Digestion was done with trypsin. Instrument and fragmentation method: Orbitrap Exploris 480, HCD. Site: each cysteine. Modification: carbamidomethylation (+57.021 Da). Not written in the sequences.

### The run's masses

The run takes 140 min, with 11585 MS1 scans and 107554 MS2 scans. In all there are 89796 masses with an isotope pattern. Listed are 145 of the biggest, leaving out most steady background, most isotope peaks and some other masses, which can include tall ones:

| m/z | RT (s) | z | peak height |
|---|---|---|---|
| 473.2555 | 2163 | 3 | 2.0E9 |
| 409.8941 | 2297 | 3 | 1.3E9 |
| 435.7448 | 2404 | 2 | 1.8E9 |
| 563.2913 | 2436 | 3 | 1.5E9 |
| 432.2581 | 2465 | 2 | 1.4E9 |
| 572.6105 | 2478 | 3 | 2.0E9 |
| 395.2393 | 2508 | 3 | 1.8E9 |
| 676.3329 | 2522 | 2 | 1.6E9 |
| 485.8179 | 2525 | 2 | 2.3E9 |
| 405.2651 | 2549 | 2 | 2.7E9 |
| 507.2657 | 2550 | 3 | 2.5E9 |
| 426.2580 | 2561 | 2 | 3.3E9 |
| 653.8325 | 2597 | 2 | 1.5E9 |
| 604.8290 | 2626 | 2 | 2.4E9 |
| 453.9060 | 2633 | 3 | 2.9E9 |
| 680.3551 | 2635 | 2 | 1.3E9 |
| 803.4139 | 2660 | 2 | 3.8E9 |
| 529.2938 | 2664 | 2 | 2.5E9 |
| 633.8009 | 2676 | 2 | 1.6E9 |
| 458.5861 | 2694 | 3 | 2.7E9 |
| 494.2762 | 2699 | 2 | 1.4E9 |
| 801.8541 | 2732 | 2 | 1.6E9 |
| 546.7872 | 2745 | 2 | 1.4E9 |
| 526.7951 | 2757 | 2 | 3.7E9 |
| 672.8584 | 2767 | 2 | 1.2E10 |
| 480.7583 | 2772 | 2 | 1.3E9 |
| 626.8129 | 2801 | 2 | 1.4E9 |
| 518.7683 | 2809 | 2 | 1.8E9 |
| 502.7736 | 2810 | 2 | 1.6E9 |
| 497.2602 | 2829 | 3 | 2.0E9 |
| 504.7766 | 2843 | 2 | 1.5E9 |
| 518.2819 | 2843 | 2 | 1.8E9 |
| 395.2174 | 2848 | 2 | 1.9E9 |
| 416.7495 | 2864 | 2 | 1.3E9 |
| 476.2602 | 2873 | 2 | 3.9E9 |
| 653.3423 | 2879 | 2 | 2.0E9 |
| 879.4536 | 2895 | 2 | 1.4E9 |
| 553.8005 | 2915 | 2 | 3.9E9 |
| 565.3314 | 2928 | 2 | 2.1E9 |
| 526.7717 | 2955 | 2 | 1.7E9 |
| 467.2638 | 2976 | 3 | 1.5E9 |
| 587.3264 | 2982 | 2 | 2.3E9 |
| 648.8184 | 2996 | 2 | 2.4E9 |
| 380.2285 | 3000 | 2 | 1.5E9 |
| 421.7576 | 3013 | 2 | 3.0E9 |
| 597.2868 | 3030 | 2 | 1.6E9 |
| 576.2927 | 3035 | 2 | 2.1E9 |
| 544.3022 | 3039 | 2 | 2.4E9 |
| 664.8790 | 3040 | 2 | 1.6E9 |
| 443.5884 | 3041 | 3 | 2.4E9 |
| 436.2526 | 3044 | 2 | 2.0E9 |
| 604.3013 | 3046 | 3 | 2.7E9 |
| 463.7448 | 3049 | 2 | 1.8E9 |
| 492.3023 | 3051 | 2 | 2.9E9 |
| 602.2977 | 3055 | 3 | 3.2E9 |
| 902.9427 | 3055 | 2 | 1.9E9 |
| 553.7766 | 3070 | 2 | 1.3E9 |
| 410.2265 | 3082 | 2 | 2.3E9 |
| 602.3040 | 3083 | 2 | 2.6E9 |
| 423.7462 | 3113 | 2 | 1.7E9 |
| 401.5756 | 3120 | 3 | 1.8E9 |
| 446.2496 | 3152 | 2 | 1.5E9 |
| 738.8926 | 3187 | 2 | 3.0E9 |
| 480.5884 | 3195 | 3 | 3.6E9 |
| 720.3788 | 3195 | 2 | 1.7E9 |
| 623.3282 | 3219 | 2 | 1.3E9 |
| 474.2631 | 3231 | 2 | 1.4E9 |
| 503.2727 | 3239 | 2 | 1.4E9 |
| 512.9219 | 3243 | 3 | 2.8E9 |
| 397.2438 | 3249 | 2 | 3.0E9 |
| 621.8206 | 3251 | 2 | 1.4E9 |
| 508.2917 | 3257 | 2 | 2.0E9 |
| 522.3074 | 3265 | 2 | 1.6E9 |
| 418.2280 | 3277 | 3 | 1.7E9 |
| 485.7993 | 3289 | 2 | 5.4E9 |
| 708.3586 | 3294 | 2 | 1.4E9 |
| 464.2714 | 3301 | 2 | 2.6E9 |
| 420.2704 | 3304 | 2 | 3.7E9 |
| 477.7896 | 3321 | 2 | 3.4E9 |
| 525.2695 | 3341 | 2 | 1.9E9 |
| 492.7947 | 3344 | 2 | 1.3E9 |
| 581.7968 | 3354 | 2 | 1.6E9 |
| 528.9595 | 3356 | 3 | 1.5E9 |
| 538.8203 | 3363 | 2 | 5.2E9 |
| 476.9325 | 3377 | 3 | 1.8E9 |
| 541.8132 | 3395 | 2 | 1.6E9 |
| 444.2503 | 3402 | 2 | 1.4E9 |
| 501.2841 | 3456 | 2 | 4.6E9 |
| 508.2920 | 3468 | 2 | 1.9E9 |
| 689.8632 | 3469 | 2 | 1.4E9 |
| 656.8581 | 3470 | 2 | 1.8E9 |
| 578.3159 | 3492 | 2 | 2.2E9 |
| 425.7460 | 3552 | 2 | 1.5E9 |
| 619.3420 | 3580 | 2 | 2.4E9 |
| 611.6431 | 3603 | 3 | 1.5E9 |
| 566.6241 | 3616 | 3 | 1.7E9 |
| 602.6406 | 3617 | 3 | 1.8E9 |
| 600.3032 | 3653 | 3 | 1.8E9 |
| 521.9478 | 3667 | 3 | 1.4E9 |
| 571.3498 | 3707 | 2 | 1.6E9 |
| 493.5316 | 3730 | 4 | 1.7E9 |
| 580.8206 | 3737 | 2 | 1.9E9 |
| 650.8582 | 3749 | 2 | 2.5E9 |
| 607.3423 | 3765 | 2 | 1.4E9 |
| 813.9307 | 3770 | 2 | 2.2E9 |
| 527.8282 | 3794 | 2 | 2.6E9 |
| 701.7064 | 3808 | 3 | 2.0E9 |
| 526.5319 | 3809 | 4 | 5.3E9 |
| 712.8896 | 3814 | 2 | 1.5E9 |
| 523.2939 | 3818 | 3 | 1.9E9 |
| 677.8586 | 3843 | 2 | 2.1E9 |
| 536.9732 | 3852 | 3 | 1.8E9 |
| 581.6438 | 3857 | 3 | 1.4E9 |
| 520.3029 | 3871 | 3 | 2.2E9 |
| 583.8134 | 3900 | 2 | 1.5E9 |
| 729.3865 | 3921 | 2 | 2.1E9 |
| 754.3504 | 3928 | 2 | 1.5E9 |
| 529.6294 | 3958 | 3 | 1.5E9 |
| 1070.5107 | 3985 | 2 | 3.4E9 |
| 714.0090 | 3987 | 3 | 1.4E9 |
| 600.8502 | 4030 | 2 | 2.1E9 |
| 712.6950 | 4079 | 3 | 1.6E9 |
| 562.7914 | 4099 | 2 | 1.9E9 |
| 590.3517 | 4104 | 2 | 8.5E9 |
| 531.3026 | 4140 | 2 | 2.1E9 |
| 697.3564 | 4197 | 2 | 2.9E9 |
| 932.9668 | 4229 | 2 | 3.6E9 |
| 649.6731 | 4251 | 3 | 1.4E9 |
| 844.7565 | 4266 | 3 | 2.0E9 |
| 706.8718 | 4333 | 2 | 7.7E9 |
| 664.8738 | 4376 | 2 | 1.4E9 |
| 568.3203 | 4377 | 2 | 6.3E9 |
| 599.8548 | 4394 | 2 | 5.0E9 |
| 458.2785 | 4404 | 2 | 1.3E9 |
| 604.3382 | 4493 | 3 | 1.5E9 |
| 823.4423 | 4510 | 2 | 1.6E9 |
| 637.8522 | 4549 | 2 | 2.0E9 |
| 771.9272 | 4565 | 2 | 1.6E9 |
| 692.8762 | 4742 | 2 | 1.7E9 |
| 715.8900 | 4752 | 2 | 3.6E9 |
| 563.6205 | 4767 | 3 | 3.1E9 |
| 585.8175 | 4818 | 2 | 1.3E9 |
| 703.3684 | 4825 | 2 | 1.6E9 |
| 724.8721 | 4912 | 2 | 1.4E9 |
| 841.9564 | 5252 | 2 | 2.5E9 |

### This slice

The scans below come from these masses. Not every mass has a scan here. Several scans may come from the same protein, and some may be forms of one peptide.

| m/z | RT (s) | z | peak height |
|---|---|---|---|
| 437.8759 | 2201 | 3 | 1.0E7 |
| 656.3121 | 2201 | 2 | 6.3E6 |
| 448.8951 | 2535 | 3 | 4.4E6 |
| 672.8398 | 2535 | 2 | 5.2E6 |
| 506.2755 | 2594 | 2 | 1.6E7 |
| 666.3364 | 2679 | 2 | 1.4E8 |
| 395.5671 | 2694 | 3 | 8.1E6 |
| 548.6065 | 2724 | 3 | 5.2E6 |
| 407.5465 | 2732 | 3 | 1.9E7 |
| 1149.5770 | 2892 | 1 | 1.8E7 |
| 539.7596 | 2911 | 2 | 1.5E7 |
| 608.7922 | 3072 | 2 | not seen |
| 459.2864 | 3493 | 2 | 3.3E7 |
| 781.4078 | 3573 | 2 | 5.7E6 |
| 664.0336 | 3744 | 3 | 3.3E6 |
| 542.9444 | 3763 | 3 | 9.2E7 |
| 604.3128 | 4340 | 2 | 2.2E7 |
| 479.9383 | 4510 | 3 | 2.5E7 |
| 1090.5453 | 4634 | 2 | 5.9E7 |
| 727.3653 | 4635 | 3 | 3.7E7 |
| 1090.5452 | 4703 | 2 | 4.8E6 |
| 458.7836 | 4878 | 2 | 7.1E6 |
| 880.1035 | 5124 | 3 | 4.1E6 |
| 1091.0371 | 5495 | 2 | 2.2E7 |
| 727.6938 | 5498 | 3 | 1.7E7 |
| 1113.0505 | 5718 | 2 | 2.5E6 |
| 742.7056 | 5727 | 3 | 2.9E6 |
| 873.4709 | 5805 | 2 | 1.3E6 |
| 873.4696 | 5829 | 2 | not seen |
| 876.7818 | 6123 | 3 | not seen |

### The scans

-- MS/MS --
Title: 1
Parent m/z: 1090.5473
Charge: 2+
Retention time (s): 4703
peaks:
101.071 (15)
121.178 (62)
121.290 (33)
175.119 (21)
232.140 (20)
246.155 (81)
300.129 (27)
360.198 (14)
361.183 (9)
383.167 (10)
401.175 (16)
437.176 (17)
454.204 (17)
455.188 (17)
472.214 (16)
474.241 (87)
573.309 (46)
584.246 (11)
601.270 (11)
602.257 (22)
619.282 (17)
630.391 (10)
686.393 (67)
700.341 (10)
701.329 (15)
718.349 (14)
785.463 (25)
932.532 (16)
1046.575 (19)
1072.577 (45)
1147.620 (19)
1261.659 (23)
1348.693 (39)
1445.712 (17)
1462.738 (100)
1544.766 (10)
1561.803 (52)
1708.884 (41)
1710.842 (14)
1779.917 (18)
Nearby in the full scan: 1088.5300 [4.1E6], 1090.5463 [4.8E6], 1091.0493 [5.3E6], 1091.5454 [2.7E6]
Peak identities: 175.119 is y(1), 232.140 is y(2), 360.198 is y(3), 474.241 is y(4), 573.309 is y(5), 686.393 is y(6), 785.463 is y(7), 932.532 is y(8), 1046.575 is y(9), 1147.620 is y(10), 1261.659 is y(11), 1348.693 is y(12), 1462.738 is y(13), 1561.803 is y(14), 1708.884 is y(15), 1779.917 is y(16), 300.129 is b(3), 401.175 is b(4), 472.214 is b(5), 619.282 is b(6), 718.349 is b(7), 1445.712 is y(13)-NH3, 1544.766 is y(14)-NH3, 383.167 is b(4)-H2O, 454.204 is b(5)-H2O, 455.188 is b(5)-NH3, 601.270 is b(6)-H2O, 602.257 is b(6)-NH3, 700.341 is b(7)-H2O, 701.329 is b(7)-NH3, 361.183 is internal FVN, 101.071 is imm. Q
Plausible peptides: {"NGQTAFVNSNTNFVLVNQGR": "almost certain"}
Source protein: DUF4251 domain-containing protein (DWX27_19360, A0A415A0K7, Bacteroides intestinalis)

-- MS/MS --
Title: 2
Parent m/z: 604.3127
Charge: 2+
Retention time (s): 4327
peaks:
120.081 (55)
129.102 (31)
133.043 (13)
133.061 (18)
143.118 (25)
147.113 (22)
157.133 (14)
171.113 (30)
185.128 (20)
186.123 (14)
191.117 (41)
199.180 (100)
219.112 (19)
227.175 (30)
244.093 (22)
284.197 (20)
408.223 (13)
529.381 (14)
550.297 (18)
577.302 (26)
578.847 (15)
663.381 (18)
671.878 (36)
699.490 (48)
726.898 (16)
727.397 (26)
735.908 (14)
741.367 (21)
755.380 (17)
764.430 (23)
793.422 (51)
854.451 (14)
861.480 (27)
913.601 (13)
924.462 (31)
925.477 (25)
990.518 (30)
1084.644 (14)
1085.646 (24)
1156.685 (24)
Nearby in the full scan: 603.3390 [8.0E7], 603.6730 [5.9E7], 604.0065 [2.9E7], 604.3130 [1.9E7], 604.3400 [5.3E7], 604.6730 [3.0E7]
Peak identities: 147.113 is y(1), 219.112 is b(2), 129.102 is y(1)-H2O, 191.117 is a(2), 120.081 is imm. F
Plausible peptides: {"AFEDVDGITLK": "about even"}
Source protein: Pyridoxal phosphate-dependent aminotransferase (EAJ06_11220, A0A4Q5HDE6, Bacteroides intestinalis), if the peptide is right
Probable co-eluting peptide: NGLCTIAAFNK, charge 2, m/z 604.81; its peaks: 408.223 is y(3), 550.297 is y(5), 663.381 is y(6), 764.430 is y(7), 924.462 is y(8)

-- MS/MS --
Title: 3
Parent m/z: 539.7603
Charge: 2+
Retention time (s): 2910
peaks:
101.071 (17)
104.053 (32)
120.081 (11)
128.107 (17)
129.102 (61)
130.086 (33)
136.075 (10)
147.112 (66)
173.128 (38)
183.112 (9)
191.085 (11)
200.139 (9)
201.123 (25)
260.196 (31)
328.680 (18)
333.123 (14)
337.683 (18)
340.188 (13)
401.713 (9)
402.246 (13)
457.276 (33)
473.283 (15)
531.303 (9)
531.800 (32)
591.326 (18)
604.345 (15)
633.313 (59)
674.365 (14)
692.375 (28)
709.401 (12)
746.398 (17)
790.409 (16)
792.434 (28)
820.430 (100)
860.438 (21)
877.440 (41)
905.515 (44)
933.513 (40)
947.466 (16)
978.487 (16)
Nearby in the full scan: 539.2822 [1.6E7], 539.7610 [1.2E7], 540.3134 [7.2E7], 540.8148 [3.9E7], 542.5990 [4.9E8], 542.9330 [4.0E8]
Peak identities: 402.246 is y(4), 473.283 is y(5), 633.313 is y(6), 746.398 is y(7), 860.438 is y(8), 947.466 is y(9), 333.123 is b(3), 191.085 is a(2), 104.053 is imm. M
Plausible peptides: {"MSNICAGIGR": "almost certain"}
Source protein: Pyridoxal phosphate-dependent aminotransferase (EAJ06_11220, A0A4Q5HDE6, Bacteroides intestinalis)
Probable co-eluting peptide: VTSGEFPNVK, charge 2, m/z 539.28; its peaks: 147.112 is y(1), 201.123 is b(2), 457.276 is y(4), 604.345 is y(5), 790.409 is y(7), 877.440 is y(8), 978.487 is y(9)

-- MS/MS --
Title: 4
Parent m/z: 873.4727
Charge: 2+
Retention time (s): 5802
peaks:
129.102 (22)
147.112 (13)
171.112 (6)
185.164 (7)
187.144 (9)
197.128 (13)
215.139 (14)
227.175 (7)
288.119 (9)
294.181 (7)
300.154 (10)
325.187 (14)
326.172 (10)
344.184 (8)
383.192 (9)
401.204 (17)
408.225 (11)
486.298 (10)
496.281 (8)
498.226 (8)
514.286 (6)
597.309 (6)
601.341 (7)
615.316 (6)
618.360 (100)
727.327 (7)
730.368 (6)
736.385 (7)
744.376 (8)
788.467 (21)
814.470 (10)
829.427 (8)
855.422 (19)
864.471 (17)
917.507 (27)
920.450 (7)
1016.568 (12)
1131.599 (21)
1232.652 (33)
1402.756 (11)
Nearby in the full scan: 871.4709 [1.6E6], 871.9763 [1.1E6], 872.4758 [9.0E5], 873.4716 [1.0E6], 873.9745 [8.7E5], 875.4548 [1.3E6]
Peak identities: 147.112 is y(1), 294.181 is y(2), 408.225 is y(3), 618.360 is y(5), 788.467 is y(7), 917.507 is y(8), 1016.568 is y(9), 1131.599 is y(10), 1232.652 is y(11), 1402.756 is y(13), 215.139 is b(2), 344.184 is b(3), 401.204 is b(4), 514.286 is b(5), 730.368 is b(7), 829.427 is b(8), 129.102 is y(1)-H2O, 601.341 is y(5)-NH3, 197.128 is b(2)-H2O, 326.172 is b(3)-H2O, 383.192 is b(4)-H2O, 496.281 is b(5)-H2O, 187.144 is a(2), 864.471 is precursor-H2O²⁺, 171.112 is internal GL, 288.119 is internal TEG, 300.154 is internal EGL, 325.187 is internal PLN
Plausible peptides: {"LTEGLTDVEGIPLNFK": "almost certain"}
Source protein: Peptidase (DW712_05370, A0A414LFS7, Bacteroides intestinalis)

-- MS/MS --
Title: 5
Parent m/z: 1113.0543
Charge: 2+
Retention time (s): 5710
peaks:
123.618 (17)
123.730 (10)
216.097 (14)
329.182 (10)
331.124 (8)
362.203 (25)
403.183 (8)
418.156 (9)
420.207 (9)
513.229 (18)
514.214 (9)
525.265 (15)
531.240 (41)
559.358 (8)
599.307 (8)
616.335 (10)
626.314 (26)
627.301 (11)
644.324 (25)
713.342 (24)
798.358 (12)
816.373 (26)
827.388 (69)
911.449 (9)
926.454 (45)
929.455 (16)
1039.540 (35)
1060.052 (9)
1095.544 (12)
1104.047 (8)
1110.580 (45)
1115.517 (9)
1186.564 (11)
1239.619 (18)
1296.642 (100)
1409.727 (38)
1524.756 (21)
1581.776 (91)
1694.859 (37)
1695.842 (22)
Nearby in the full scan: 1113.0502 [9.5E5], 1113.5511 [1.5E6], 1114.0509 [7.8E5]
Peak identities: 362.203 is y(3), 525.265 is y(4), 626.314 is y(5), 713.342 is y(6), 827.388 is y(7), 926.454 is y(8), 1039.540 is y(9), 1110.580 is y(10), 1239.619 is y(11), 1296.642 is y(12), 1409.727 is y(13), 1524.756 is y(14), 1581.776 is y(15), 1694.859 is y(16), 403.183 is b(4), 531.240 is b(5), 644.324 is b(6), 816.373 is b(8), 929.455 is b(9), 1115.517 is b(11), 1186.564 is b(12), 513.229 is b(5)-H2O, 514.214 is b(5)-NH3, 627.301 is b(6)-NH3, 798.358 is b(8)-H2O, 911.449 is b(9)-H2O, 1104.047 is precursor-H2O²⁺, 216.097 is internal SQ, 329.182 is internal SQL, 331.124 is internal DSQ, 418.156 is internal SDSQ
Plausible peptides: {"LSDSQLGDLGEALVNSTYSQK": "almost certain"}
Source protein: Peptidase (DW712_05370, A0A414LFS7, Bacteroides intestinalis)

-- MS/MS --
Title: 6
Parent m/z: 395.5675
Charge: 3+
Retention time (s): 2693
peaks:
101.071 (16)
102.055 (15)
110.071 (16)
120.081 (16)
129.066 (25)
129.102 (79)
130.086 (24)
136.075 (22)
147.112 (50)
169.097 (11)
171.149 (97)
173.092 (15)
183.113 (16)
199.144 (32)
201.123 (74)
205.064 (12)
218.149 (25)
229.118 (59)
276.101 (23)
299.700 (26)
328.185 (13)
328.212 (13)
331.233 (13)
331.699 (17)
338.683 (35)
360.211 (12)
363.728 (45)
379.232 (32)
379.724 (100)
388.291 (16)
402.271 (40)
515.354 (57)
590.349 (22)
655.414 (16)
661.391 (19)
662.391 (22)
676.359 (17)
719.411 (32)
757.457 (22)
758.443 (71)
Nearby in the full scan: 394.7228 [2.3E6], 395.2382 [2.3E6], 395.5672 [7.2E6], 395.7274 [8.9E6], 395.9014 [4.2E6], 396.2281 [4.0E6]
Peak identities: 147.112 is y(1), 655.414 is y(6), 328.212 is y(6)²⁺, 201.123 is b(2), 129.102 is y(1)-H2O, 130.086 is y(1)-NH3, 183.113 is b(2)-H2O
Plausible peptides: {"TVTDIIPIANK": "about even", "KPEQLTDLLK": "less likely"}
Source protein: FimB/Mfa2 family fimbrial subunit (GKD68_23840, A0A7K0I5M9, Parabacteroides distasonis), if the peptide is right
Probable co-eluting peptide: AGM[Oxidation]IALAK, charge 2, m/z 395.73; its peaks: 129.066 is b(2), 218.149 is y(2), 276.101 is b(3), 331.233 is y(3), 402.271 is y(4), 515.354 is y(5), 662.391 is y(6), 719.411 is y(7)

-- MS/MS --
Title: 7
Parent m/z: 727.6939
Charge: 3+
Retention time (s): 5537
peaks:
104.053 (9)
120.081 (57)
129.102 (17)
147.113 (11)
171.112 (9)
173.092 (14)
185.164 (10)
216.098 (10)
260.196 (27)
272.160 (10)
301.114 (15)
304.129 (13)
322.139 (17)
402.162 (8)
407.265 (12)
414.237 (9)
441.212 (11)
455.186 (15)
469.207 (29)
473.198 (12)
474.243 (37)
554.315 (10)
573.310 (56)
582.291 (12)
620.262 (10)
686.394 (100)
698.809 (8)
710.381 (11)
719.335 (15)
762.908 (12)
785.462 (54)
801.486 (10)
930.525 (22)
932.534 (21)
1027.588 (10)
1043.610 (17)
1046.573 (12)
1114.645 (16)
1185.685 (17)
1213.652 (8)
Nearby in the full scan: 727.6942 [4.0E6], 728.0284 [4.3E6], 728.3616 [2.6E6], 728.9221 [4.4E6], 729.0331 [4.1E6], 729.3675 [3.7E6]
Compared with scan 1, the neutral mass is about 0.98 Da heavier. Shared peaks include that scan's y(4), y(5), y(6), y(7), y(8) and y(9). Moved by the same mass: that scan's b(3) to 301.114, b(4) to 402.162, b(5) to 473.198, b(6) to 620.262, b(7) to 719.335.
Peak identities: 474.243 is y(4), 573.310 is y(5), 686.394 is y(6), 785.462 is y(7), 932.534 is y(8), 1046.573 is y(9), 301.114 is b(3), 402.162 is b(4), 473.198 is b(5), 620.262 is b(6), 719.335 is b(7), 455.186 is b(5)-H2O, 173.092 is internal TA, 216.098 is internal NT, 120.081 is imm. F
Plausible peptides: {"N[Deamidated]GQTAFVNSNTNFVLVNQGR": "highly likely"}
Source protein: DUF4251 domain-containing protein (DWX27_19360, A0A415A0K7, Bacteroides intestinalis)

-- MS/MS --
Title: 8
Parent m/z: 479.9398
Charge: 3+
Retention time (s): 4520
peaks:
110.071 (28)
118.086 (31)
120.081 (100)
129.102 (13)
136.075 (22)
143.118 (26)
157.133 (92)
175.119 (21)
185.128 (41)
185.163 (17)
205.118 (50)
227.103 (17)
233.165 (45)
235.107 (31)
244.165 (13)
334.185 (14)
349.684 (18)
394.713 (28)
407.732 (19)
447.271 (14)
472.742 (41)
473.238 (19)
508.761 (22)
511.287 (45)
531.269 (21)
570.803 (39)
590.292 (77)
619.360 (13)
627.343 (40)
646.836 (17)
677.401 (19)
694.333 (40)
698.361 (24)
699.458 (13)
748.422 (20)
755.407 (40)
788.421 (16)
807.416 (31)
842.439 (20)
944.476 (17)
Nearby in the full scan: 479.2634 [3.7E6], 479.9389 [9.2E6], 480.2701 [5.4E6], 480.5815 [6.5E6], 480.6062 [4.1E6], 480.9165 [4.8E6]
Peak identities: 175.119 is y(1), 531.269 is y(5), 694.333 is y(6), 807.416 is y(7), 944.476 is y(8), 472.742 is y(8)²⁺, 570.803 is y(10)²⁺, 627.343 is y(11)²⁺, 185.128 is b(2), 157.133 is a(2), 334.185 is internal PVH, 447.271 is internal LPVH, 110.071 is imm. H, 136.075 is imm. Y
Plausible peptides: {"AILPVHLYGMPAR": "almost certain"}
Source protein: Pyridoxal phosphate-dependent aminotransferase (EAJ06_11220, A0A4Q5HDE6, Bacteroides intestinalis)

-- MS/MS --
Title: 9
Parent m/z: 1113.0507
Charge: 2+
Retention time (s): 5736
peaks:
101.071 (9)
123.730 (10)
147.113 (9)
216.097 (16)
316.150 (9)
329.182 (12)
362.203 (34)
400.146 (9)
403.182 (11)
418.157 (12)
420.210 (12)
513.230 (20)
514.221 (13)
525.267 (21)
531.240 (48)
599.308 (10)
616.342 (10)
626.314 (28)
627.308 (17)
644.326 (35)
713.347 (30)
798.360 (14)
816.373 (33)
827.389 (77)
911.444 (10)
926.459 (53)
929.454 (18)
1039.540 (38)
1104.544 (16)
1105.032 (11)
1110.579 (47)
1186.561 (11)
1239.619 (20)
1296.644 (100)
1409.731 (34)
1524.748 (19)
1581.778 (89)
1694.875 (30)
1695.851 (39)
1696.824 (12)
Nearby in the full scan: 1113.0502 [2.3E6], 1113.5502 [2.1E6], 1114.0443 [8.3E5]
The same precursor as scan 5 and at about the same time. Recurring here: that scan's y(8), y(9), y(10), y(11), y(12), y(13), y(14) and y(15).
Peak identities: 147.113 is y(1), 362.203 is y(3), 525.267 is y(4), 626.314 is y(5), 713.347 is y(6), 827.389 is y(7), 926.459 is y(8), 1039.540 is y(9), 1110.579 is y(10), 1239.619 is y(11), 1296.644 is y(12), 1409.731 is y(13), 1524.748 is y(14), 1581.778 is y(15), 316.150 is b(3), 403.182 is b(4), 531.240 is b(5), 644.326 is b(6), 816.373 is b(8), 929.454 is b(9), 1186.561 is b(12), 513.230 is b(5)-H2O, 798.360 is b(8)-H2O, 911.444 is b(9)-H2O, 1104.544 is precursor-NH3²⁺, 216.097 is internal SQ, 329.182 is internal SQL, 418.157 is internal SDSQ, 101.071 is imm. Q
Plausible peptides: {"LSDSQLGDLGEALVNSTYSQK": "almost certain"}
Source protein: Peptidase (DW712_05370, A0A414LFS7, Bacteroides intestinalis)

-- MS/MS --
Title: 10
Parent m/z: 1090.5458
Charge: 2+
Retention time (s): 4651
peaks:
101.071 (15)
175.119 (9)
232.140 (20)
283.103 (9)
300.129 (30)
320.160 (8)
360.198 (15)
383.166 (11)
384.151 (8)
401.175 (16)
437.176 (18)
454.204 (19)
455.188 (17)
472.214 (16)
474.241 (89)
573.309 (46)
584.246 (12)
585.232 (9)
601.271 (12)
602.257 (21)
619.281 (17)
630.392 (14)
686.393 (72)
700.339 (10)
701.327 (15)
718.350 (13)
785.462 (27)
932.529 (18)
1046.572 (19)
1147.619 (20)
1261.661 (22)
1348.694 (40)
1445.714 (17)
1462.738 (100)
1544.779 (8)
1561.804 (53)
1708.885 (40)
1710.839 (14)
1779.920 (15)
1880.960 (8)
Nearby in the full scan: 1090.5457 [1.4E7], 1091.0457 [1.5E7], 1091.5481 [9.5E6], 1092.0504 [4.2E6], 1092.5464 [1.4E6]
Same precursor as scan 1. Recurring here: scan 1's y(9), y(10), y(11), y(12), y(13), y(14), y(15) and y(16).
Peak identities: 175.119 is y(1), 232.140 is y(2), 360.198 is y(3), 474.241 is y(4), 573.309 is y(5), 686.393 is y(6), 785.462 is y(7), 932.529 is y(8), 1046.572 is y(9), 1147.619 is y(10), 1261.661 is y(11), 1348.694 is y(12), 1462.738 is y(13), 1561.804 is y(14), 1708.885 is y(15), 1779.920 is y(16), 1880.960 is y(17), 300.129 is b(3), 401.175 is b(4), 472.214 is b(5), 619.281 is b(6), 718.350 is b(7), 1445.714 is y(13)-NH3, 1544.779 is y(14)-NH3, 283.103 is b(3)-NH3, 383.166 is b(4)-H2O, 384.151 is b(4)-NH3, 454.204 is b(5)-H2O, 455.188 is b(5)-NH3, 601.271 is b(6)-H2O, 602.257 is b(6)-NH3, 700.339 is b(7)-H2O, 701.327 is b(7)-NH3, 320.160 is internal TAF, 101.071 is imm. Q
Plausible peptides: {"NGQTAFVNSNTNFVLVNQGR": "almost certain"}
Source protein: DUF4251 domain-containing protein (DWX27_19360, A0A415A0K7, Bacteroides intestinalis)

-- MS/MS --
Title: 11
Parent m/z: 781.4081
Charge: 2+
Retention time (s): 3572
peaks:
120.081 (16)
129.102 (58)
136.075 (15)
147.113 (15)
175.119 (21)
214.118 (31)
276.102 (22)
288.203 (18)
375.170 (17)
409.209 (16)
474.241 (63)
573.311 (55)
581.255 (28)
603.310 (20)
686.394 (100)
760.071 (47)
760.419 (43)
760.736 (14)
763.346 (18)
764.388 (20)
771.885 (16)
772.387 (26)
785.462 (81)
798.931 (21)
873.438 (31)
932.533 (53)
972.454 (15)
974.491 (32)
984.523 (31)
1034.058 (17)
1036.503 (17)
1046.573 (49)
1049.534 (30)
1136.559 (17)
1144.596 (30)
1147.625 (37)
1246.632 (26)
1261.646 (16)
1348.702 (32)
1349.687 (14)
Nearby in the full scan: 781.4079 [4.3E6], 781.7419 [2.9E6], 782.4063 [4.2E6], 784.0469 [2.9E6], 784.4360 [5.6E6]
Relative to scan 10, this peptide measures about 618.28 Da lighter. Recurring here: scan 10's y(4), y(5), y(6), y(7), y(8), y(9), y(10) and y(12).
Peak identities: 175.119 is y(1), 474.241 is y(4), 573.311 is y(5), 686.394 is y(6), 785.462 is y(7), 932.533 is y(8), 1046.573 is y(9), 1147.625 is y(10), 1348.702 is y(12), 214.118 is b(2), 120.081 is imm. F
Plausible peptides: {"VNSNTNFVLVNQGR": "almost certain"}
Source protein: DUF4251 domain-containing protein (DWX27_19360, A0A415A0K7, Bacteroides intestinalis)

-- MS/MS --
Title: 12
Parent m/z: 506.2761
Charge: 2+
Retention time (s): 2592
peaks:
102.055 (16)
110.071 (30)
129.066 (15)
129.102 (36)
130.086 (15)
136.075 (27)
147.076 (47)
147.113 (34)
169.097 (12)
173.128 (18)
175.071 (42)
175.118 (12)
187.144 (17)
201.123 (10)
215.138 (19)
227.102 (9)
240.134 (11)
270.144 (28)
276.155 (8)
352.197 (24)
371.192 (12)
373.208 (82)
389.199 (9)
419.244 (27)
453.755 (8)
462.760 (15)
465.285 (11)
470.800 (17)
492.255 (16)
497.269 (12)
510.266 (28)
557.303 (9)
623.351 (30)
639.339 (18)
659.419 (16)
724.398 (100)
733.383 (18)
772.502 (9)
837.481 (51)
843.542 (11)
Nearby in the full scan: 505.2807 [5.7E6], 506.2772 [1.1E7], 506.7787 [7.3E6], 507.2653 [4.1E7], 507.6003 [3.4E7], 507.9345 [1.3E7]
Peak identities: 147.113 is y(1), 623.351 is y(5), 724.398 is y(6), 462.760 is y(8)²⁺, 201.123 is b(2), 389.199 is b(4), 129.102 is y(1)-H2O, 130.086 is y(1)-NH3, 453.755 is y(8)-H2O²⁺, 270.144 is b(3)-H2O, 371.192 is b(4)-H2O, 173.128 is a(2), 497.269 is precursor-H2O²⁺, 102.055 is imm. E, 110.071 is imm. H
Plausible peptides: {"SLSTPHEIK": "almost certain"}
Source protein: Xanthan lyase (GKD67_22240, A0A7K0H152, Parabacteroides distasonis)
Probable co-eluting peptide: APALATAIKR, charge 2, m/z 506.32; its peaks: 169.097 is b(2), 175.118 is y(1), 240.134 is b(3), 659.419 is y(6), 772.502 is y(7), 843.542 is y(8)

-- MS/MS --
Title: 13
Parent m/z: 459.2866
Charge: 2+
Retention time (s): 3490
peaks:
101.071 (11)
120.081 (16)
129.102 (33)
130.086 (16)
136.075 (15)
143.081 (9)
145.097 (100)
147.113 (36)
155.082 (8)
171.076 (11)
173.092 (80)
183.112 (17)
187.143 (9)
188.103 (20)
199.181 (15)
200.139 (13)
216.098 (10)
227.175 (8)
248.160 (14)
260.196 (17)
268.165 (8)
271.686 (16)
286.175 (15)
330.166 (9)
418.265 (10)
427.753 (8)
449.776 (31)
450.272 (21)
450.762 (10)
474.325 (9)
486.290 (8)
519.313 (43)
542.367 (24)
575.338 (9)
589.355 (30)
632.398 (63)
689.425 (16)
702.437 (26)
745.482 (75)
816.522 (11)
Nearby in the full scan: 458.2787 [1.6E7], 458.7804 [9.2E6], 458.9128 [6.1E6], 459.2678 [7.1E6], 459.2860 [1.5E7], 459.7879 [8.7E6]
Peak identities: 147.113 is y(1), 260.196 is y(2), 418.265 is y(4), 519.313 is y(5), 632.398 is y(6), 745.482 is y(7), 816.522 is y(8), 173.092 is b(2), 286.175 is b(3), 129.102 is y(1)-H2O, 130.086 is y(1)-NH3, 155.082 is b(2)-H2O, 268.165 is b(3)-H2O, 145.097 is a(2), 199.181 is internal LL-CO, 227.175 is internal LL
Plausible peptides: {"TALLTSALK": "almost certain"}
Source protein: Peptidase (DW712_05370, A0A414LFS7, Bacteroides intestinalis)

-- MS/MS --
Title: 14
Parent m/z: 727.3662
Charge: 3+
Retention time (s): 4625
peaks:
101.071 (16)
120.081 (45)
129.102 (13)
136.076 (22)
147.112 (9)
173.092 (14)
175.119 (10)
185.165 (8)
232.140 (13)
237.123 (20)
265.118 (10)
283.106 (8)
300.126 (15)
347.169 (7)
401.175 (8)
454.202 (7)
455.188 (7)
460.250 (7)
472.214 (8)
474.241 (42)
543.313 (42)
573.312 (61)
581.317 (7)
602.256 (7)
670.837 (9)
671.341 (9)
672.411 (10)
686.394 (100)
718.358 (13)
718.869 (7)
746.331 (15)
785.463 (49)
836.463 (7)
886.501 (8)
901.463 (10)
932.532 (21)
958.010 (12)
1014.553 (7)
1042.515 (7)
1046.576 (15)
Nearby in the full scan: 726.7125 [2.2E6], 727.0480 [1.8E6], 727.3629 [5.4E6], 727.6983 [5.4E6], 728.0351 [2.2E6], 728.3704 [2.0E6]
Same neutral mass as scan 10, at another charge and at about the same time. Recurring here: that scan's y(1), y(2), y(4), y(5), y(6), y(7), y(8) and y(9).
Peak identities: 175.119 is y(1), 232.140 is y(2), 474.241 is y(4), 573.312 is y(5), 686.394 is y(6), 785.463 is y(7), 932.532 is y(8), 1046.576 is y(9), 401.175 is b(4), 472.214 is b(5), 718.358 is b(7), 283.106 is b(3)-NH3, 454.202 is b(5)-H2O, 455.188 is b(5)-NH3, 602.256 is b(6)-NH3, 173.092 is internal TA, 101.071 is imm. Q, 120.081 is imm. F
Plausible peptides: {"NGQTAFVNSNTNFVLVNQGR": "almost certain"}
Source protein: DUF4251 domain-containing protein (DWX27_19360, A0A415A0K7, Bacteroides intestinalis)

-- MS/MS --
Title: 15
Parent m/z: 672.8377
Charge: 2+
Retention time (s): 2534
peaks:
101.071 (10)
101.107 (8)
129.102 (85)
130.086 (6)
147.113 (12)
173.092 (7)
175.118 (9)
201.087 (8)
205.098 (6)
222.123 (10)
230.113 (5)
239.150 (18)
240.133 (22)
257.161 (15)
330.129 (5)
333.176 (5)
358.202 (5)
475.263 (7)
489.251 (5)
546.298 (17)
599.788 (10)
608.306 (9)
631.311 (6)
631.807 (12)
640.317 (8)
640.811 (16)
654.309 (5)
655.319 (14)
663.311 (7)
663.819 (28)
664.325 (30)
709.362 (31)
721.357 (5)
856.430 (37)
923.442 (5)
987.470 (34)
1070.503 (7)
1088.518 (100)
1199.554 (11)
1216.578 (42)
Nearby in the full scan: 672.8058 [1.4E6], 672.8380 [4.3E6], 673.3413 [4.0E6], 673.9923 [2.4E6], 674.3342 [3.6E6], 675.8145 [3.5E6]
Peak identities: 175.118 is y(1), 475.263 is y(4), 546.298 is y(5), 709.362 is y(6), 856.430 is y(7), 987.470 is y(8), 1088.518 is y(9), 1216.578 is y(10), 257.161 is b(2), 489.251 is b(4), 1070.503 is y(9)-H2O, 1199.554 is y(10)-NH3, 599.788 is y(10)-H2O²⁺, 239.150 is b(2)-H2O, 240.133 is b(2)-NH3, 101.107 is a(1), 664.325 is precursor-NH3²⁺, 173.092 is internal AT, 230.113 is internal QT, 101.071 is imm. Q
Plausible peptides: {"KQTMFYATQAR": "almost certain"}
Source protein: Pyridoxal phosphate-dependent aminotransferase (EAJ06_11220, A0A4Q5HDE6, Bacteroides intestinalis)

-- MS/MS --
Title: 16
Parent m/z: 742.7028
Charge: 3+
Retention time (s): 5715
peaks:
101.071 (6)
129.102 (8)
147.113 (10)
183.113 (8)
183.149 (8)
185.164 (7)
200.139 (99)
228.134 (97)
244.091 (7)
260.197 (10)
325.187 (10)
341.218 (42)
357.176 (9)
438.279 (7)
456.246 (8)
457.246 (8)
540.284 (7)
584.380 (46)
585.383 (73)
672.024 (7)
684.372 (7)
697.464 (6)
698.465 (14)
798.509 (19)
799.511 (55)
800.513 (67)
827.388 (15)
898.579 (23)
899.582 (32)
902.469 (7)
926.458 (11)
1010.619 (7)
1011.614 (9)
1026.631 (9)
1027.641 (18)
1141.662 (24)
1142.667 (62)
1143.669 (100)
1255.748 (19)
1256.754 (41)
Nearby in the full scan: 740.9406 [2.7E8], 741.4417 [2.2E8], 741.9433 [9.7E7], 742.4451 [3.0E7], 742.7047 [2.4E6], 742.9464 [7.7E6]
Peak identities: 147.113 is y(1), 357.176 is y(6)²⁺, 827.388 is y(7), 926.458 is y(8), 129.102 is y(1)-H2O, 183.113 is b(2)-H2O, 101.071 is imm. Q
Plausible peptides: {"LSDSQLGDLGEALVNSTYSQK at M+1": "about even"}
Source protein: Peptidase (DW712_05370, A0A414LFS7, Bacteroides intestinalis), if the peptide is right

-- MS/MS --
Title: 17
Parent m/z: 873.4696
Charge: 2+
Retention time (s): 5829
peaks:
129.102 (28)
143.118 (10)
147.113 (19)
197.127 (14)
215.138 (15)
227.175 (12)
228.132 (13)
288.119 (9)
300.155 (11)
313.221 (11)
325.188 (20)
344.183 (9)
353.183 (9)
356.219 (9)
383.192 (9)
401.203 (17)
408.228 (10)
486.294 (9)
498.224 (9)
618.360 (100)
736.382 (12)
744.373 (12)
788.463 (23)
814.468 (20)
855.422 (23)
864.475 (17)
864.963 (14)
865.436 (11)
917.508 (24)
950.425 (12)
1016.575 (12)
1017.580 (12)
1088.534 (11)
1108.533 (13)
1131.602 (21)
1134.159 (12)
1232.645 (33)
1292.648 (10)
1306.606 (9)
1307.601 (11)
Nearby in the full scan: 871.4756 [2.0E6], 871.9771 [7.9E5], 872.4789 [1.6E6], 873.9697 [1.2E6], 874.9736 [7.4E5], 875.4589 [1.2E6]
Same precursor as scan 4 and at about the same time. The peaks in common include scan 4's y(1), y(3), y(5), y(7), y(8), y(9), y(10) and y(11).
Peak identities: 147.113 is y(1), 408.228 is y(3), 618.360 is y(5), 788.463 is y(7), 917.508 is y(8), 1016.575 is y(9), 1131.602 is y(10), 1232.645 is y(11), 215.138 is b(2), 344.183 is b(3), 401.203 is b(4), 129.102 is y(1)-H2O, 197.127 is b(2)-H2O, 383.192 is b(4)-H2O, 864.963 is precursor-NH3²⁺, 228.132 is internal LN, 288.119 is internal TEG, 300.155 is internal EGL, 325.188 is internal PLN, 1017.580 is y(9) isotope
Plausible peptides: {"LTEGLTDVEGIPLNFK": "almost certain"}
Source protein: Peptidase (DW712_05370, A0A414LFS7, Bacteroides intestinalis)

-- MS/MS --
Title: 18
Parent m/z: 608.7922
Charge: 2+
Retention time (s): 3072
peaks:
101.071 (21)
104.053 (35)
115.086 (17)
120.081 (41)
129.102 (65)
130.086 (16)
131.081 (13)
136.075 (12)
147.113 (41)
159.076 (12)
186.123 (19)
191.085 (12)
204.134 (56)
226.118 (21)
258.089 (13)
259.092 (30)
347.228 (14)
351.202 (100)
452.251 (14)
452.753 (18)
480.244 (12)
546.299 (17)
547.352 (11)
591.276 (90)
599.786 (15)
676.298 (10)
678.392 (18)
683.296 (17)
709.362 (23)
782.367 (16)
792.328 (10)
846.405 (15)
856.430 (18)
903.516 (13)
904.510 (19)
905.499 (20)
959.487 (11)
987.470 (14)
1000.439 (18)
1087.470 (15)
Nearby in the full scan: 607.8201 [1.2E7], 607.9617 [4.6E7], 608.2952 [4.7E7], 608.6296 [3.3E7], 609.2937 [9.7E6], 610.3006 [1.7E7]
Against scan 15, this peptide measures about 128.09 Da lighter. Recurring here: scan 15's y(5), y(6), y(7) and y(8).
Peak identities: 546.299 is y(5), 709.362 is y(6), 856.430 is y(7), 987.470 is y(8), 101.071 is a(1), 599.786 is precursor-H2O²⁺, 104.053 is imm. M, 120.081 is imm. F, 136.075 is imm. Y
Plausible peptides: {"QTMFYATQAR": "highly likely"}
Source protein: Pyridoxal phosphate-dependent aminotransferase (EAJ06_11220, A0A4Q5HDE6, Bacteroides intestinalis)
Probable co-eluting peptide: MSSMVDYTER, charge 2, m/z 609.76; its peaks: 683.296 is y(5), 782.367 is y(6), 1000.439 is y(8), 1087.470 is y(9)

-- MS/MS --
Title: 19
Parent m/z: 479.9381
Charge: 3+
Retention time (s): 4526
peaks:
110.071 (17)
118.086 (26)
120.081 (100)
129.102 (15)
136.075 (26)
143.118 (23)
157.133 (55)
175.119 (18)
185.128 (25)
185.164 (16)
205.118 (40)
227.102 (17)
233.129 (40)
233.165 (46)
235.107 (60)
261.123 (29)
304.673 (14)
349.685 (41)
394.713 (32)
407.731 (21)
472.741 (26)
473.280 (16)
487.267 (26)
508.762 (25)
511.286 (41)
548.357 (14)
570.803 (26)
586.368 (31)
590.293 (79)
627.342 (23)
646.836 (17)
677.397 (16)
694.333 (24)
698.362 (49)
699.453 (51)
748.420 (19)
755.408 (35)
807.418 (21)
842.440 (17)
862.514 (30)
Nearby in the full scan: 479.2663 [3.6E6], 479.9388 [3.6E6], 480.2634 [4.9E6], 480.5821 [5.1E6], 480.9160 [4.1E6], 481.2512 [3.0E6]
Same precursor as scan 8 and at about the same time. Shared peaks include that scan's b(2), y(1), y(6), y(7), y(8)²⁺, y(10)²⁺ and y(11)²⁺.
Peak identities: 175.119 is y(1), 694.333 is y(6), 807.418 is y(7), 472.741 is y(8)²⁺, 570.803 is y(10)²⁺, 627.342 is y(11)²⁺, 185.128 is b(2), 157.133 is a(2), 110.071 is imm. H, 136.075 is imm. Y
Plausible peptides: {"AILPVHLYGMPAR": "almost certain"}
Source protein: Pyridoxal phosphate-dependent aminotransferase (EAJ06_11220, A0A4Q5HDE6, Bacteroides intestinalis)

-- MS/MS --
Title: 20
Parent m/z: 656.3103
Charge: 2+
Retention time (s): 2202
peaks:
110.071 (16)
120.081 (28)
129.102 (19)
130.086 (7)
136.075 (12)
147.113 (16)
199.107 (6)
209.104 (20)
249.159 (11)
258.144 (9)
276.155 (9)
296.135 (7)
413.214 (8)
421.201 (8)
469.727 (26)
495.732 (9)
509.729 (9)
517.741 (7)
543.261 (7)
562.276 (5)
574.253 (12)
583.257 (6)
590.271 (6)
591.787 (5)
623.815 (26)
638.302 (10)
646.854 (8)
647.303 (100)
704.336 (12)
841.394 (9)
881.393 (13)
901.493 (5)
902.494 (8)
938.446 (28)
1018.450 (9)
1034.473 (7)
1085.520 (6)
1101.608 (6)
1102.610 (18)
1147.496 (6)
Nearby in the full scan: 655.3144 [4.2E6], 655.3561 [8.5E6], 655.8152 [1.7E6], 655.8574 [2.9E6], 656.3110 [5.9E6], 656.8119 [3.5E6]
Peak identities: 147.113 is y(1), 276.155 is y(2), 413.214 is y(3), 704.336 is y(5), 841.394 is y(6), 421.201 is y(6)²⁺, 938.446 is y(7), 469.727 is y(7)²⁺, 1085.520 is y(8), 543.261 is y(8)²⁺, 591.787 is y(9)²⁺, 583.257 is b(9)²⁺, 129.102 is y(1)-H2O, 130.086 is y(1)-NH3, 258.144 is y(2)-H2O, 590.271 is b(5)-H2O, 881.393 is b(7)-H2O, 1018.450 is b(8)-H2O, 509.729 is b(8)-H2O²⁺, 1147.496 is b(9)-H2O, 574.253 is b(9)-H2O²⁺, 199.107 is a(2), 647.303 is precursor-H2O²⁺, 110.071 is imm. H, 120.081 is imm. F, 136.075 is imm. Y
Plausible peptides: {"EPFPHYQHEK": "almost certain"}
Source protein: Pyridoxal phosphate-dependent aminotransferase (EAJ06_11220, A0A4Q5HDE6, Bacteroides intestinalis)

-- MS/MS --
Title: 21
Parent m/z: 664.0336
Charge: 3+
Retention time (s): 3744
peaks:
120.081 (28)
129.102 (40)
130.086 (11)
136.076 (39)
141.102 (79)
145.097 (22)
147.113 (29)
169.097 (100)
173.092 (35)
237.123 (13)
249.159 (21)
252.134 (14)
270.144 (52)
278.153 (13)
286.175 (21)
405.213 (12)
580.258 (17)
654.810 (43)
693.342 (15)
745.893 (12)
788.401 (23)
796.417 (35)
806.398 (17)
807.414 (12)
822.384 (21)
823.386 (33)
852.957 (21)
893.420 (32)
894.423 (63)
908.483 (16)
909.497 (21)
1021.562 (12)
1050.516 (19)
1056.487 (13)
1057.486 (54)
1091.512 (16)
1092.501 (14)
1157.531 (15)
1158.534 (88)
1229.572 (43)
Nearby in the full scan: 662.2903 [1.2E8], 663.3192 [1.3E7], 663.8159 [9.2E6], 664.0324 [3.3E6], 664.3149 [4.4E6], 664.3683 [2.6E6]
Compared with scan 13, the neutral mass is about 1072.52 Da heavier. The peaks in common include that scan's b(2), b(3) and y(1).
Peak identities: 147.113 is y(1), 145.097 is y(3)²⁺, 806.398 is y(9), 745.893 is y(16)²⁺, 796.417 is y(17)²⁺, 852.957 is y(18)²⁺, 909.497 is y(19)²⁺, 173.092 is b(2), 286.175 is b(3), 129.102 is y(1)-H2O, 130.086 is y(1)-NH3
Plausible peptides: {"TALLTSALKDGISSQGGTAAK": "highly likely"}
Source protein: Peptidase (DW712_05370, A0A414LFS7, Bacteroides intestinalis)

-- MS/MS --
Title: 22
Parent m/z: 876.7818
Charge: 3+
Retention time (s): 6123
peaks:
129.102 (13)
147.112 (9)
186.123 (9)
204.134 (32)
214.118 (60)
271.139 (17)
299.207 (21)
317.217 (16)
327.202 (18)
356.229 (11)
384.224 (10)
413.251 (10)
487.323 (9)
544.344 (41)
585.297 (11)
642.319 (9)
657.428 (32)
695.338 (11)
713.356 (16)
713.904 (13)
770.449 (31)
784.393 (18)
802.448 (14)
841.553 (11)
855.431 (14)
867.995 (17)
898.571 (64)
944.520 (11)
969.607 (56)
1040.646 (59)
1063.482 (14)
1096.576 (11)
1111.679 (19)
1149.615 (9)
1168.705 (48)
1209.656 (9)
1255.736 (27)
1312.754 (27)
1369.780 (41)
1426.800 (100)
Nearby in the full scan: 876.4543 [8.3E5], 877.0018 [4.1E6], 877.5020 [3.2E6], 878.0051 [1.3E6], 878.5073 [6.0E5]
Peak identities: no ion series assigned
Plausible peptides: no peptide assigned
A peptide near this m/z would explain some peaks: GGVIGGGSGAAAGAIIGGLIGK, charge 2, m/z 877.00; its peaks: 147.112 is y(1), 204.134 is y(2), 214.118 is b(3), 317.217 is y(3), 327.202 is b(4), 384.224 is b(5), 487.323 is y(5), 544.344 is y(6), 585.297 is b(8), 642.319 is b(9), 657.428 is y(7), 713.356 is b(10), 784.393 is b(11), 841.553 is y(9), 855.431 is b(12), 898.571 is y(10), 969.607 is y(11), 1040.646 is y(12), 1096.576 is b(15), 1111.679 is y(13), 1168.705 is y(14), 1209.656 is b(16), 1255.736 is y(15), 1312.754 is y(16), 1369.780 is y(17), 1426.800 is y(18)

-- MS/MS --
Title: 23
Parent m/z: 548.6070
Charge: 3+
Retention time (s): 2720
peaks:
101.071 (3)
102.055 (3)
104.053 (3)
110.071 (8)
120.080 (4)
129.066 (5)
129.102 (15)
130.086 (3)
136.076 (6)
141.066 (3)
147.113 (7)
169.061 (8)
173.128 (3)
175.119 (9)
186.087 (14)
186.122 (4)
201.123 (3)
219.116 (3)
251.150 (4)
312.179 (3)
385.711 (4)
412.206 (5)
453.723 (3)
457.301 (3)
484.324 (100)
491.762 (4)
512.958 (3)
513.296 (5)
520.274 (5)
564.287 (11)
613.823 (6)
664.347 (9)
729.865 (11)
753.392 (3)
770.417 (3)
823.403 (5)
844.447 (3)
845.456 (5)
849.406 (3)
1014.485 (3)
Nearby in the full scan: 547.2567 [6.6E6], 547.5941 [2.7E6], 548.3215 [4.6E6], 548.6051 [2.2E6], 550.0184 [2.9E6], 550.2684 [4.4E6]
Peak identities: 175.119 is y(1), 312.179 is y(2), 520.274 is y(4), 770.417 is y(6), 385.711 is y(6)²⁺, 1014.485 is y(8), 564.287 is y(9)²⁺, 613.823 is y(10)²⁺, 664.347 is y(11)²⁺, 729.865 is y(12)²⁺, 186.087 is b(2), 753.392 is y(6)-NH3, 169.061 is b(2)-NH3, 101.071 is imm. Q, 102.055 is imm. E, 104.053 is imm. M, 110.071 is imm. H
Plausible peptides: {"GQMTVLEDHIAHHR": "almost certain"}
Source protein: Pyridoxal phosphate-dependent aminotransferase (EAJ06_11220, A0A4Q5HDE6, Bacteroides intestinalis)

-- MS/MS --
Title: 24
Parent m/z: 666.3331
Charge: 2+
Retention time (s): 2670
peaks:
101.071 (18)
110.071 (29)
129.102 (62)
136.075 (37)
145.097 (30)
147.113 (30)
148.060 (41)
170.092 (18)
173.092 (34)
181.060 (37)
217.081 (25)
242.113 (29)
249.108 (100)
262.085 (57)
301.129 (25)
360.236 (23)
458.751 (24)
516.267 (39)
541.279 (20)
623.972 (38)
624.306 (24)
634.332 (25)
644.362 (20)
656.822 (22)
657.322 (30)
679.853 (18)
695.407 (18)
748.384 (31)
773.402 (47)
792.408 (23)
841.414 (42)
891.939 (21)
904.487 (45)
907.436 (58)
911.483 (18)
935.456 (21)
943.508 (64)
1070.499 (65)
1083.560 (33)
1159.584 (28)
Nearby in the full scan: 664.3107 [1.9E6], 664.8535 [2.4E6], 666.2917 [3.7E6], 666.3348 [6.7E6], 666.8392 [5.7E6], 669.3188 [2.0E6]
Peak identities: 148.060 is y(1), 249.108 is y(2), 516.267 is y(5), 644.362 is y(6), 773.402 is y(7), 943.508 is y(9), 1159.584 is y(11), 173.092 is b(2), 1083.560 is b(11), 242.113 is b(3)-H2O, 145.097 is a(2)
Plausible peptides: {"ATSEGIEKPAVTE": "highly likely"}
Source protein: Peptidase (DW712_05370, A0A414LFS7, Bacteroides intestinalis)

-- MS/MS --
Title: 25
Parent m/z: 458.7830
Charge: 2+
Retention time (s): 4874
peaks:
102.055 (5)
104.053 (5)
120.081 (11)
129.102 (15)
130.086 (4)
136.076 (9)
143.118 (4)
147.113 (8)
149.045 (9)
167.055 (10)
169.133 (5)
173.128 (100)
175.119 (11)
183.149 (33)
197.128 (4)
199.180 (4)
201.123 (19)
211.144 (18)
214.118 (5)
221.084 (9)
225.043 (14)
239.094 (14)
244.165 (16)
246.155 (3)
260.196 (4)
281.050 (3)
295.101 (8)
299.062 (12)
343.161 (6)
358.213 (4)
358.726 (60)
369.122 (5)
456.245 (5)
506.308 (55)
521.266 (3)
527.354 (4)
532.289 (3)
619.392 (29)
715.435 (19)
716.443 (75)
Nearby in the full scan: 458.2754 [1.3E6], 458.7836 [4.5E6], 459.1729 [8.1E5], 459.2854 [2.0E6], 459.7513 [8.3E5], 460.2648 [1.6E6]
Peak identities: 175.119 is y(1), 246.155 is y(2), 506.308 is y(4), 619.392 is y(5), 716.443 is y(6), 358.726 is y(6)²⁺, 201.123 is b(2), 173.128 is a(2), 183.149 is internal LP-CO, 211.144 is internal LP, 358.213 is internal PLF, 120.081 is imm. F
Plausible peptides: {"SLPLFLAR": "more likely than not"}
Source protein: Lipoprotein-releasing system transmembrane protein LolE (lolE_2, A0A6N2W4E2, Bacteroides intestinalis), if the peptide is right

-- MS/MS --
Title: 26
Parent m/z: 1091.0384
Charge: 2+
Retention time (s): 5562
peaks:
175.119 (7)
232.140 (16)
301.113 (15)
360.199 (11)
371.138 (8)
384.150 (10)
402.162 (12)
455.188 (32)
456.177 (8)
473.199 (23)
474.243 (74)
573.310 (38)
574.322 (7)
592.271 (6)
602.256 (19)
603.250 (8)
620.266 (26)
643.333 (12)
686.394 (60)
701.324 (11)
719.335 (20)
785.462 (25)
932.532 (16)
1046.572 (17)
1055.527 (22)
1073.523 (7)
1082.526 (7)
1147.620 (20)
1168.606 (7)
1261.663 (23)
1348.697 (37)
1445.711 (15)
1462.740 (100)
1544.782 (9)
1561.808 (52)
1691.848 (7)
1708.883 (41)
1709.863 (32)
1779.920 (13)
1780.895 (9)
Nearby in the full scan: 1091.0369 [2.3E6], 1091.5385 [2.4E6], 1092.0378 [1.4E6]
The same neutral mass as scan 7, at another charge and at about the same time. Shared peaks include that scan's b(6), b(7), y(4), y(5), y(6), y(7), y(8) and y(9).
Peak identities: 175.119 is y(1), 232.140 is y(2), 360.199 is y(3), 474.243 is y(4), 573.310 is y(5), 686.394 is y(6), 785.462 is y(7), 932.532 is y(8), 1046.572 is y(9), 1147.620 is y(10), 1261.663 is y(11), 1348.697 is y(12), 1462.740 is y(13), 1561.808 is y(14), 1708.883 is y(15), 1779.920 is y(16), 301.113 is b(3), 402.162 is b(4), 473.199 is b(5), 620.266 is b(6), 719.335 is b(7), 1445.711 is y(13)-NH3, 1544.782 is y(14)-NH3, 1691.848 is y(15)-NH3, 384.150 is b(4)-H2O, 455.188 is b(5)-H2O, 456.177 is b(5)-NH3, 602.256 is b(6)-H2O, 701.324 is b(7)-H2O, 592.271 is a(6), 1082.526 is precursor-NH3²⁺
Plausible peptides: {"N[Deamidated]GQTAFVNSNTNFVLVNQGR": "highly likely"}
Source protein: DUF4251 domain-containing protein (DWX27_19360, A0A415A0K7, Bacteroides intestinalis)

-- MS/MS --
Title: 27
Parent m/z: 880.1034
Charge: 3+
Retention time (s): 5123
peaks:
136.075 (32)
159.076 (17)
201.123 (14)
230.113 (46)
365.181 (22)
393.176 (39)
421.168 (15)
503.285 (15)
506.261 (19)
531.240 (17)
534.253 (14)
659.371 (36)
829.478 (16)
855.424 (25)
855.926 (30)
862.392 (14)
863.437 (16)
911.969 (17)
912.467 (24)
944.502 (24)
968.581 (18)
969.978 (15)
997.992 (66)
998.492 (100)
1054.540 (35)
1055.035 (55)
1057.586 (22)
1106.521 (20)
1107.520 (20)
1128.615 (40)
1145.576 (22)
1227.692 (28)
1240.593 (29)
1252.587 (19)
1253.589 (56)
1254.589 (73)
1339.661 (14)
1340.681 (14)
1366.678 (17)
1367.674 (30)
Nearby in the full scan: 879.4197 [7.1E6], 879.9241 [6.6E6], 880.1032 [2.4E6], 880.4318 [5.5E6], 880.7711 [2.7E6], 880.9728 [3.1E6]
Against scan 5, the neutral mass is about 413.19 Da heavier. Shared peaks include that scan's b(5). Shifted by that mass: scan 5's y(7) to 1240.593 (y(10) here), y(8) to 1339.661 (y(11) here).
Peak identities: 1240.593 is y(10), 1339.661 is y(11), 855.424 is y(15)²⁺, 911.969 is y(16)²⁺, 997.992 is y(18)²⁺, 1054.540 is y(19)²⁺, 201.123 is b(2), 531.240 is b(5), 1254.589 is y(23)-NH3²⁺, 136.075 is imm. Y, 855.926 is y(15)²⁺ isotope, 912.467 is y(16)²⁺ isotope, 998.492 is y(18)²⁺ isotope, 1055.035 is y(19)²⁺ isotope
Plausible peptides: {"LSDSQLGDLGEALVNSTYSQKQER": "highly likely"}
Source protein: Peptidase (DW712_05370, A0A414LFS7, Bacteroides intestinalis)
Probable co-eluting peptide: TGAYIFDEQMVLNEK, charge 2, m/z 879.42; its peaks: 159.076 is b(2), 230.113 is b(3), 393.176 is b(4), 503.285 is y(4), 506.261 is b(5), 1252.587 is y(10)

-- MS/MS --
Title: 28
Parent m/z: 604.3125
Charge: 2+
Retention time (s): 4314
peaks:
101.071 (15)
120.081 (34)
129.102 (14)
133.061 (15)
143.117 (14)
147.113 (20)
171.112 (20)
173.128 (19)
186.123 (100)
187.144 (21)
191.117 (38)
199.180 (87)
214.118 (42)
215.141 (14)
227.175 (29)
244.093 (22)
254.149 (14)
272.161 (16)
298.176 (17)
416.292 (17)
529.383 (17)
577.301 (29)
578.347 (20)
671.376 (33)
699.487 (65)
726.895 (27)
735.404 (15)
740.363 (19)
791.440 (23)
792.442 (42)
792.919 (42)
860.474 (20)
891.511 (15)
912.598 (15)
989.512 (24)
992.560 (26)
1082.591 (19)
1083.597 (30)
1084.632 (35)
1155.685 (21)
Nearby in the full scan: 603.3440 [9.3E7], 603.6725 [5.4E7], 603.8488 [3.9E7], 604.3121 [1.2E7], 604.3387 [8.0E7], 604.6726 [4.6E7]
Peak identities: 147.113 is y(1), 860.474 is y(8), 989.512 is y(9), 129.102 is y(1)-H2O, 191.117 is a(2), 120.081 is imm. F
Plausible peptides: {"AFEDVDGITLK": "highly likely"}
Source protein: Pyridoxal phosphate-dependent aminotransferase (EAJ06_11220, A0A4Q5HDE6, Bacteroides intestinalis)

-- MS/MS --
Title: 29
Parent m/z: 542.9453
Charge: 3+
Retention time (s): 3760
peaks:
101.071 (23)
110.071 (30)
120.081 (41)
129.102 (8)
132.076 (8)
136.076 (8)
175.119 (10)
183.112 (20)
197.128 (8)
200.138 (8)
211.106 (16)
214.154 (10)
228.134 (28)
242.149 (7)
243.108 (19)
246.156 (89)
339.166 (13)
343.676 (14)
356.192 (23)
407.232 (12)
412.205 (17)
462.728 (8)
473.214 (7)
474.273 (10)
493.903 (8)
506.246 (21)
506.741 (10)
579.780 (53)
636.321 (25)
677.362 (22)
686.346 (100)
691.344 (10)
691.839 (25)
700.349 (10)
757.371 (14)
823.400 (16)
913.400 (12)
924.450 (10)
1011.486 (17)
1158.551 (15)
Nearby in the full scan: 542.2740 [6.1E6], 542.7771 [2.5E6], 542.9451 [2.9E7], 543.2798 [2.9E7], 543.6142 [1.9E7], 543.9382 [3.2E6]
Peak identities: 175.119 is y(1), 246.156 is y(2), 686.346 is y(6), 343.676 is y(6)²⁺, 823.400 is y(7), 412.205 is y(7)²⁺, 924.450 is y(8), 462.728 is y(8)²⁺, 1011.486 is y(9), 506.246 is y(9)²⁺, 1158.551 is y(10), 579.780 is y(10)²⁺, 636.321 is y(11)²⁺, 700.349 is y(12)²⁺, 757.371 is y(13)²⁺, 228.134 is b(2), 356.192 is b(3), 691.344 is b(12)²⁺, 691.839 is y(12)-NH3²⁺, 211.106 is b(2)-NH3, 339.166 is b(3)-NH3, 200.138 is a(2), 214.154 is internal QL-CO, 242.149 is internal QL, 243.108 is internal NQ, 473.214 is internal FSTH, 101.071 is imm. Q, 110.071 is imm. H, 120.081 is imm. F
Plausible peptides: {"LNQLFSTHPDLDAR": "almost certain"}
Source protein: Peptidase (DW712_05370, A0A414LFS7, Bacteroides intestinalis)

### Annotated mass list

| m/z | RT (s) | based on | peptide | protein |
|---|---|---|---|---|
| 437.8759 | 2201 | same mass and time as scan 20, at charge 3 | EPFPHYQHEK | Pyridoxal phosphate-dependent aminotransferase (A0A4Q5HDE6) |
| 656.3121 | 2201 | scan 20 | EPFPHYQHEK | Pyridoxal phosphate-dependent aminotransferase (A0A4Q5HDE6) |
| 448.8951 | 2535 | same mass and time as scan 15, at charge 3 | KQTMFYATQAR | Pyridoxal phosphate-dependent aminotransferase (A0A4Q5HDE6) |
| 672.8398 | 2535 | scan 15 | KQTMFYATQAR | Pyridoxal phosphate-dependent aminotransferase (A0A4Q5HDE6) |
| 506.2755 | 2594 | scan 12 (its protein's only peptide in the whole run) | SLSTPHEIK | Xanthan lyase (A0A7K0H152) (rests on one peptide) |
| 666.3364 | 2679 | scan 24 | ATSEGIEKPAVTE | Peptidase (A0A414LFS7) |
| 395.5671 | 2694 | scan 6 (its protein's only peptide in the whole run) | TVTDIIPIANK (uncertain) | FimB/Mfa2 family fimbrial subunit (A0A7K0I5M9), if the peptide is right (rests on one peptide) |
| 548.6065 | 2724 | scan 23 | GQMTVLEDHIAHHR | Pyridoxal phosphate-dependent aminotransferase (A0A4Q5HDE6) |
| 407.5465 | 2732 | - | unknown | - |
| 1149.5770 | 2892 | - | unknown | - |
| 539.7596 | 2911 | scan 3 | MSNICAGIGR | Pyridoxal phosphate-dependent aminotransferase (A0A4Q5HDE6) |
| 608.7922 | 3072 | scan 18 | QTMFYATQAR | Pyridoxal phosphate-dependent aminotransferase (A0A4Q5HDE6) |
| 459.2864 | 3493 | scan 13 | TALLTSALK | Peptidase (A0A414LFS7) |
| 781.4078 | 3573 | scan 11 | VNSNTNFVLVNQGR | DUF4251 domain-containing protein (A0A415A0K7) |
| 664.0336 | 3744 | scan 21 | TALLTSALKDGISSQGGTAAK | Peptidase (A0A414LFS7) |
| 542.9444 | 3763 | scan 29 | LNQLFSTHPDLDAR | Peptidase (A0A414LFS7) |
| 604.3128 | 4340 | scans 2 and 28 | AFEDVDGITLK | Pyridoxal phosphate-dependent aminotransferase (A0A4Q5HDE6) |
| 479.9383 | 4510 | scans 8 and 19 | AILPVHLYGMPAR | Pyridoxal phosphate-dependent aminotransferase (A0A4Q5HDE6) |
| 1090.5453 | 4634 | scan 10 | NGQTAFVNSNTNFVLVNQGR | DUF4251 domain-containing protein (A0A415A0K7) |
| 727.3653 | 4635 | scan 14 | NGQTAFVNSNTNFVLVNQGR | DUF4251 domain-containing protein (A0A415A0K7) |
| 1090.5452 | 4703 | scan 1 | NGQTAFVNSNTNFVLVNQGR | DUF4251 domain-containing protein (A0A415A0K7) |
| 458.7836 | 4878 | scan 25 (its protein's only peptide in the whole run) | SLPLFLAR (uncertain) | Lipoprotein-releasing system transmembrane protein LolE (A0A6N2W4E2), if the peptide is right (rests on one peptide) |
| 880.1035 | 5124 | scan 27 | LSDSQLGDLGEALVNSTYSQKQER | Peptidase (A0A414LFS7) |
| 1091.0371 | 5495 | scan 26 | N[Deamidated]GQTAFVNSNTNFVLVNQGR | DUF4251 domain-containing protein (A0A415A0K7) |
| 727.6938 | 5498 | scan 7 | N[Deamidated]GQTAFVNSNTNFVLVNQGR | DUF4251 domain-containing protein (A0A415A0K7) |
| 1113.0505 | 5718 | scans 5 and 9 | LSDSQLGDLGEALVNSTYSQK | Peptidase (A0A414LFS7) |
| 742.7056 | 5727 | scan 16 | LSDSQLGDLGEALVNSTYSQK at M+1 (uncertain) | Peptidase (A0A414LFS7), if the peptide is right |
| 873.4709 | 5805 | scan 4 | LTEGLTDVEGIPLNFK | Peptidase (A0A414LFS7) |
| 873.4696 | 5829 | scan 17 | LTEGLTDVEGIPLNFK | Peptidase (A0A414LFS7) |
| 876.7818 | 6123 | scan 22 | unknown | - |

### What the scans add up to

- Scans 1, 7, 10, 11, 14 and 26: 2 peptides of DUF4251 domain-containing protein (DWX27_19360, A0A415A0K7, Bacteroides intestinalis). These scans cover residues 79-98 of its 196 residues.
- Scans 3, 8, 15, 18, 19, 20, 23 and 28: 7 peptides of Pyridoxal phosphate-dependent aminotransferase (EAJ06_11220, A0A4Q5HDE6, Bacteroides intestinalis). These scans cover residues 142-154, 220-240, 247-270 and 279-289 of its 388 residues. Scan 2 may belong here too.
- Scans 4, 5, 9, 13, 17, 21, 24, 27 and 29: 7 peptides of Peptidase (DW712_05370, A0A414LFS7, Bacteroides intestinalis). These scans cover residues 78-93, 147-191, 233-246 and 254-266 of its 266 residues. Scan 16 may belong here too.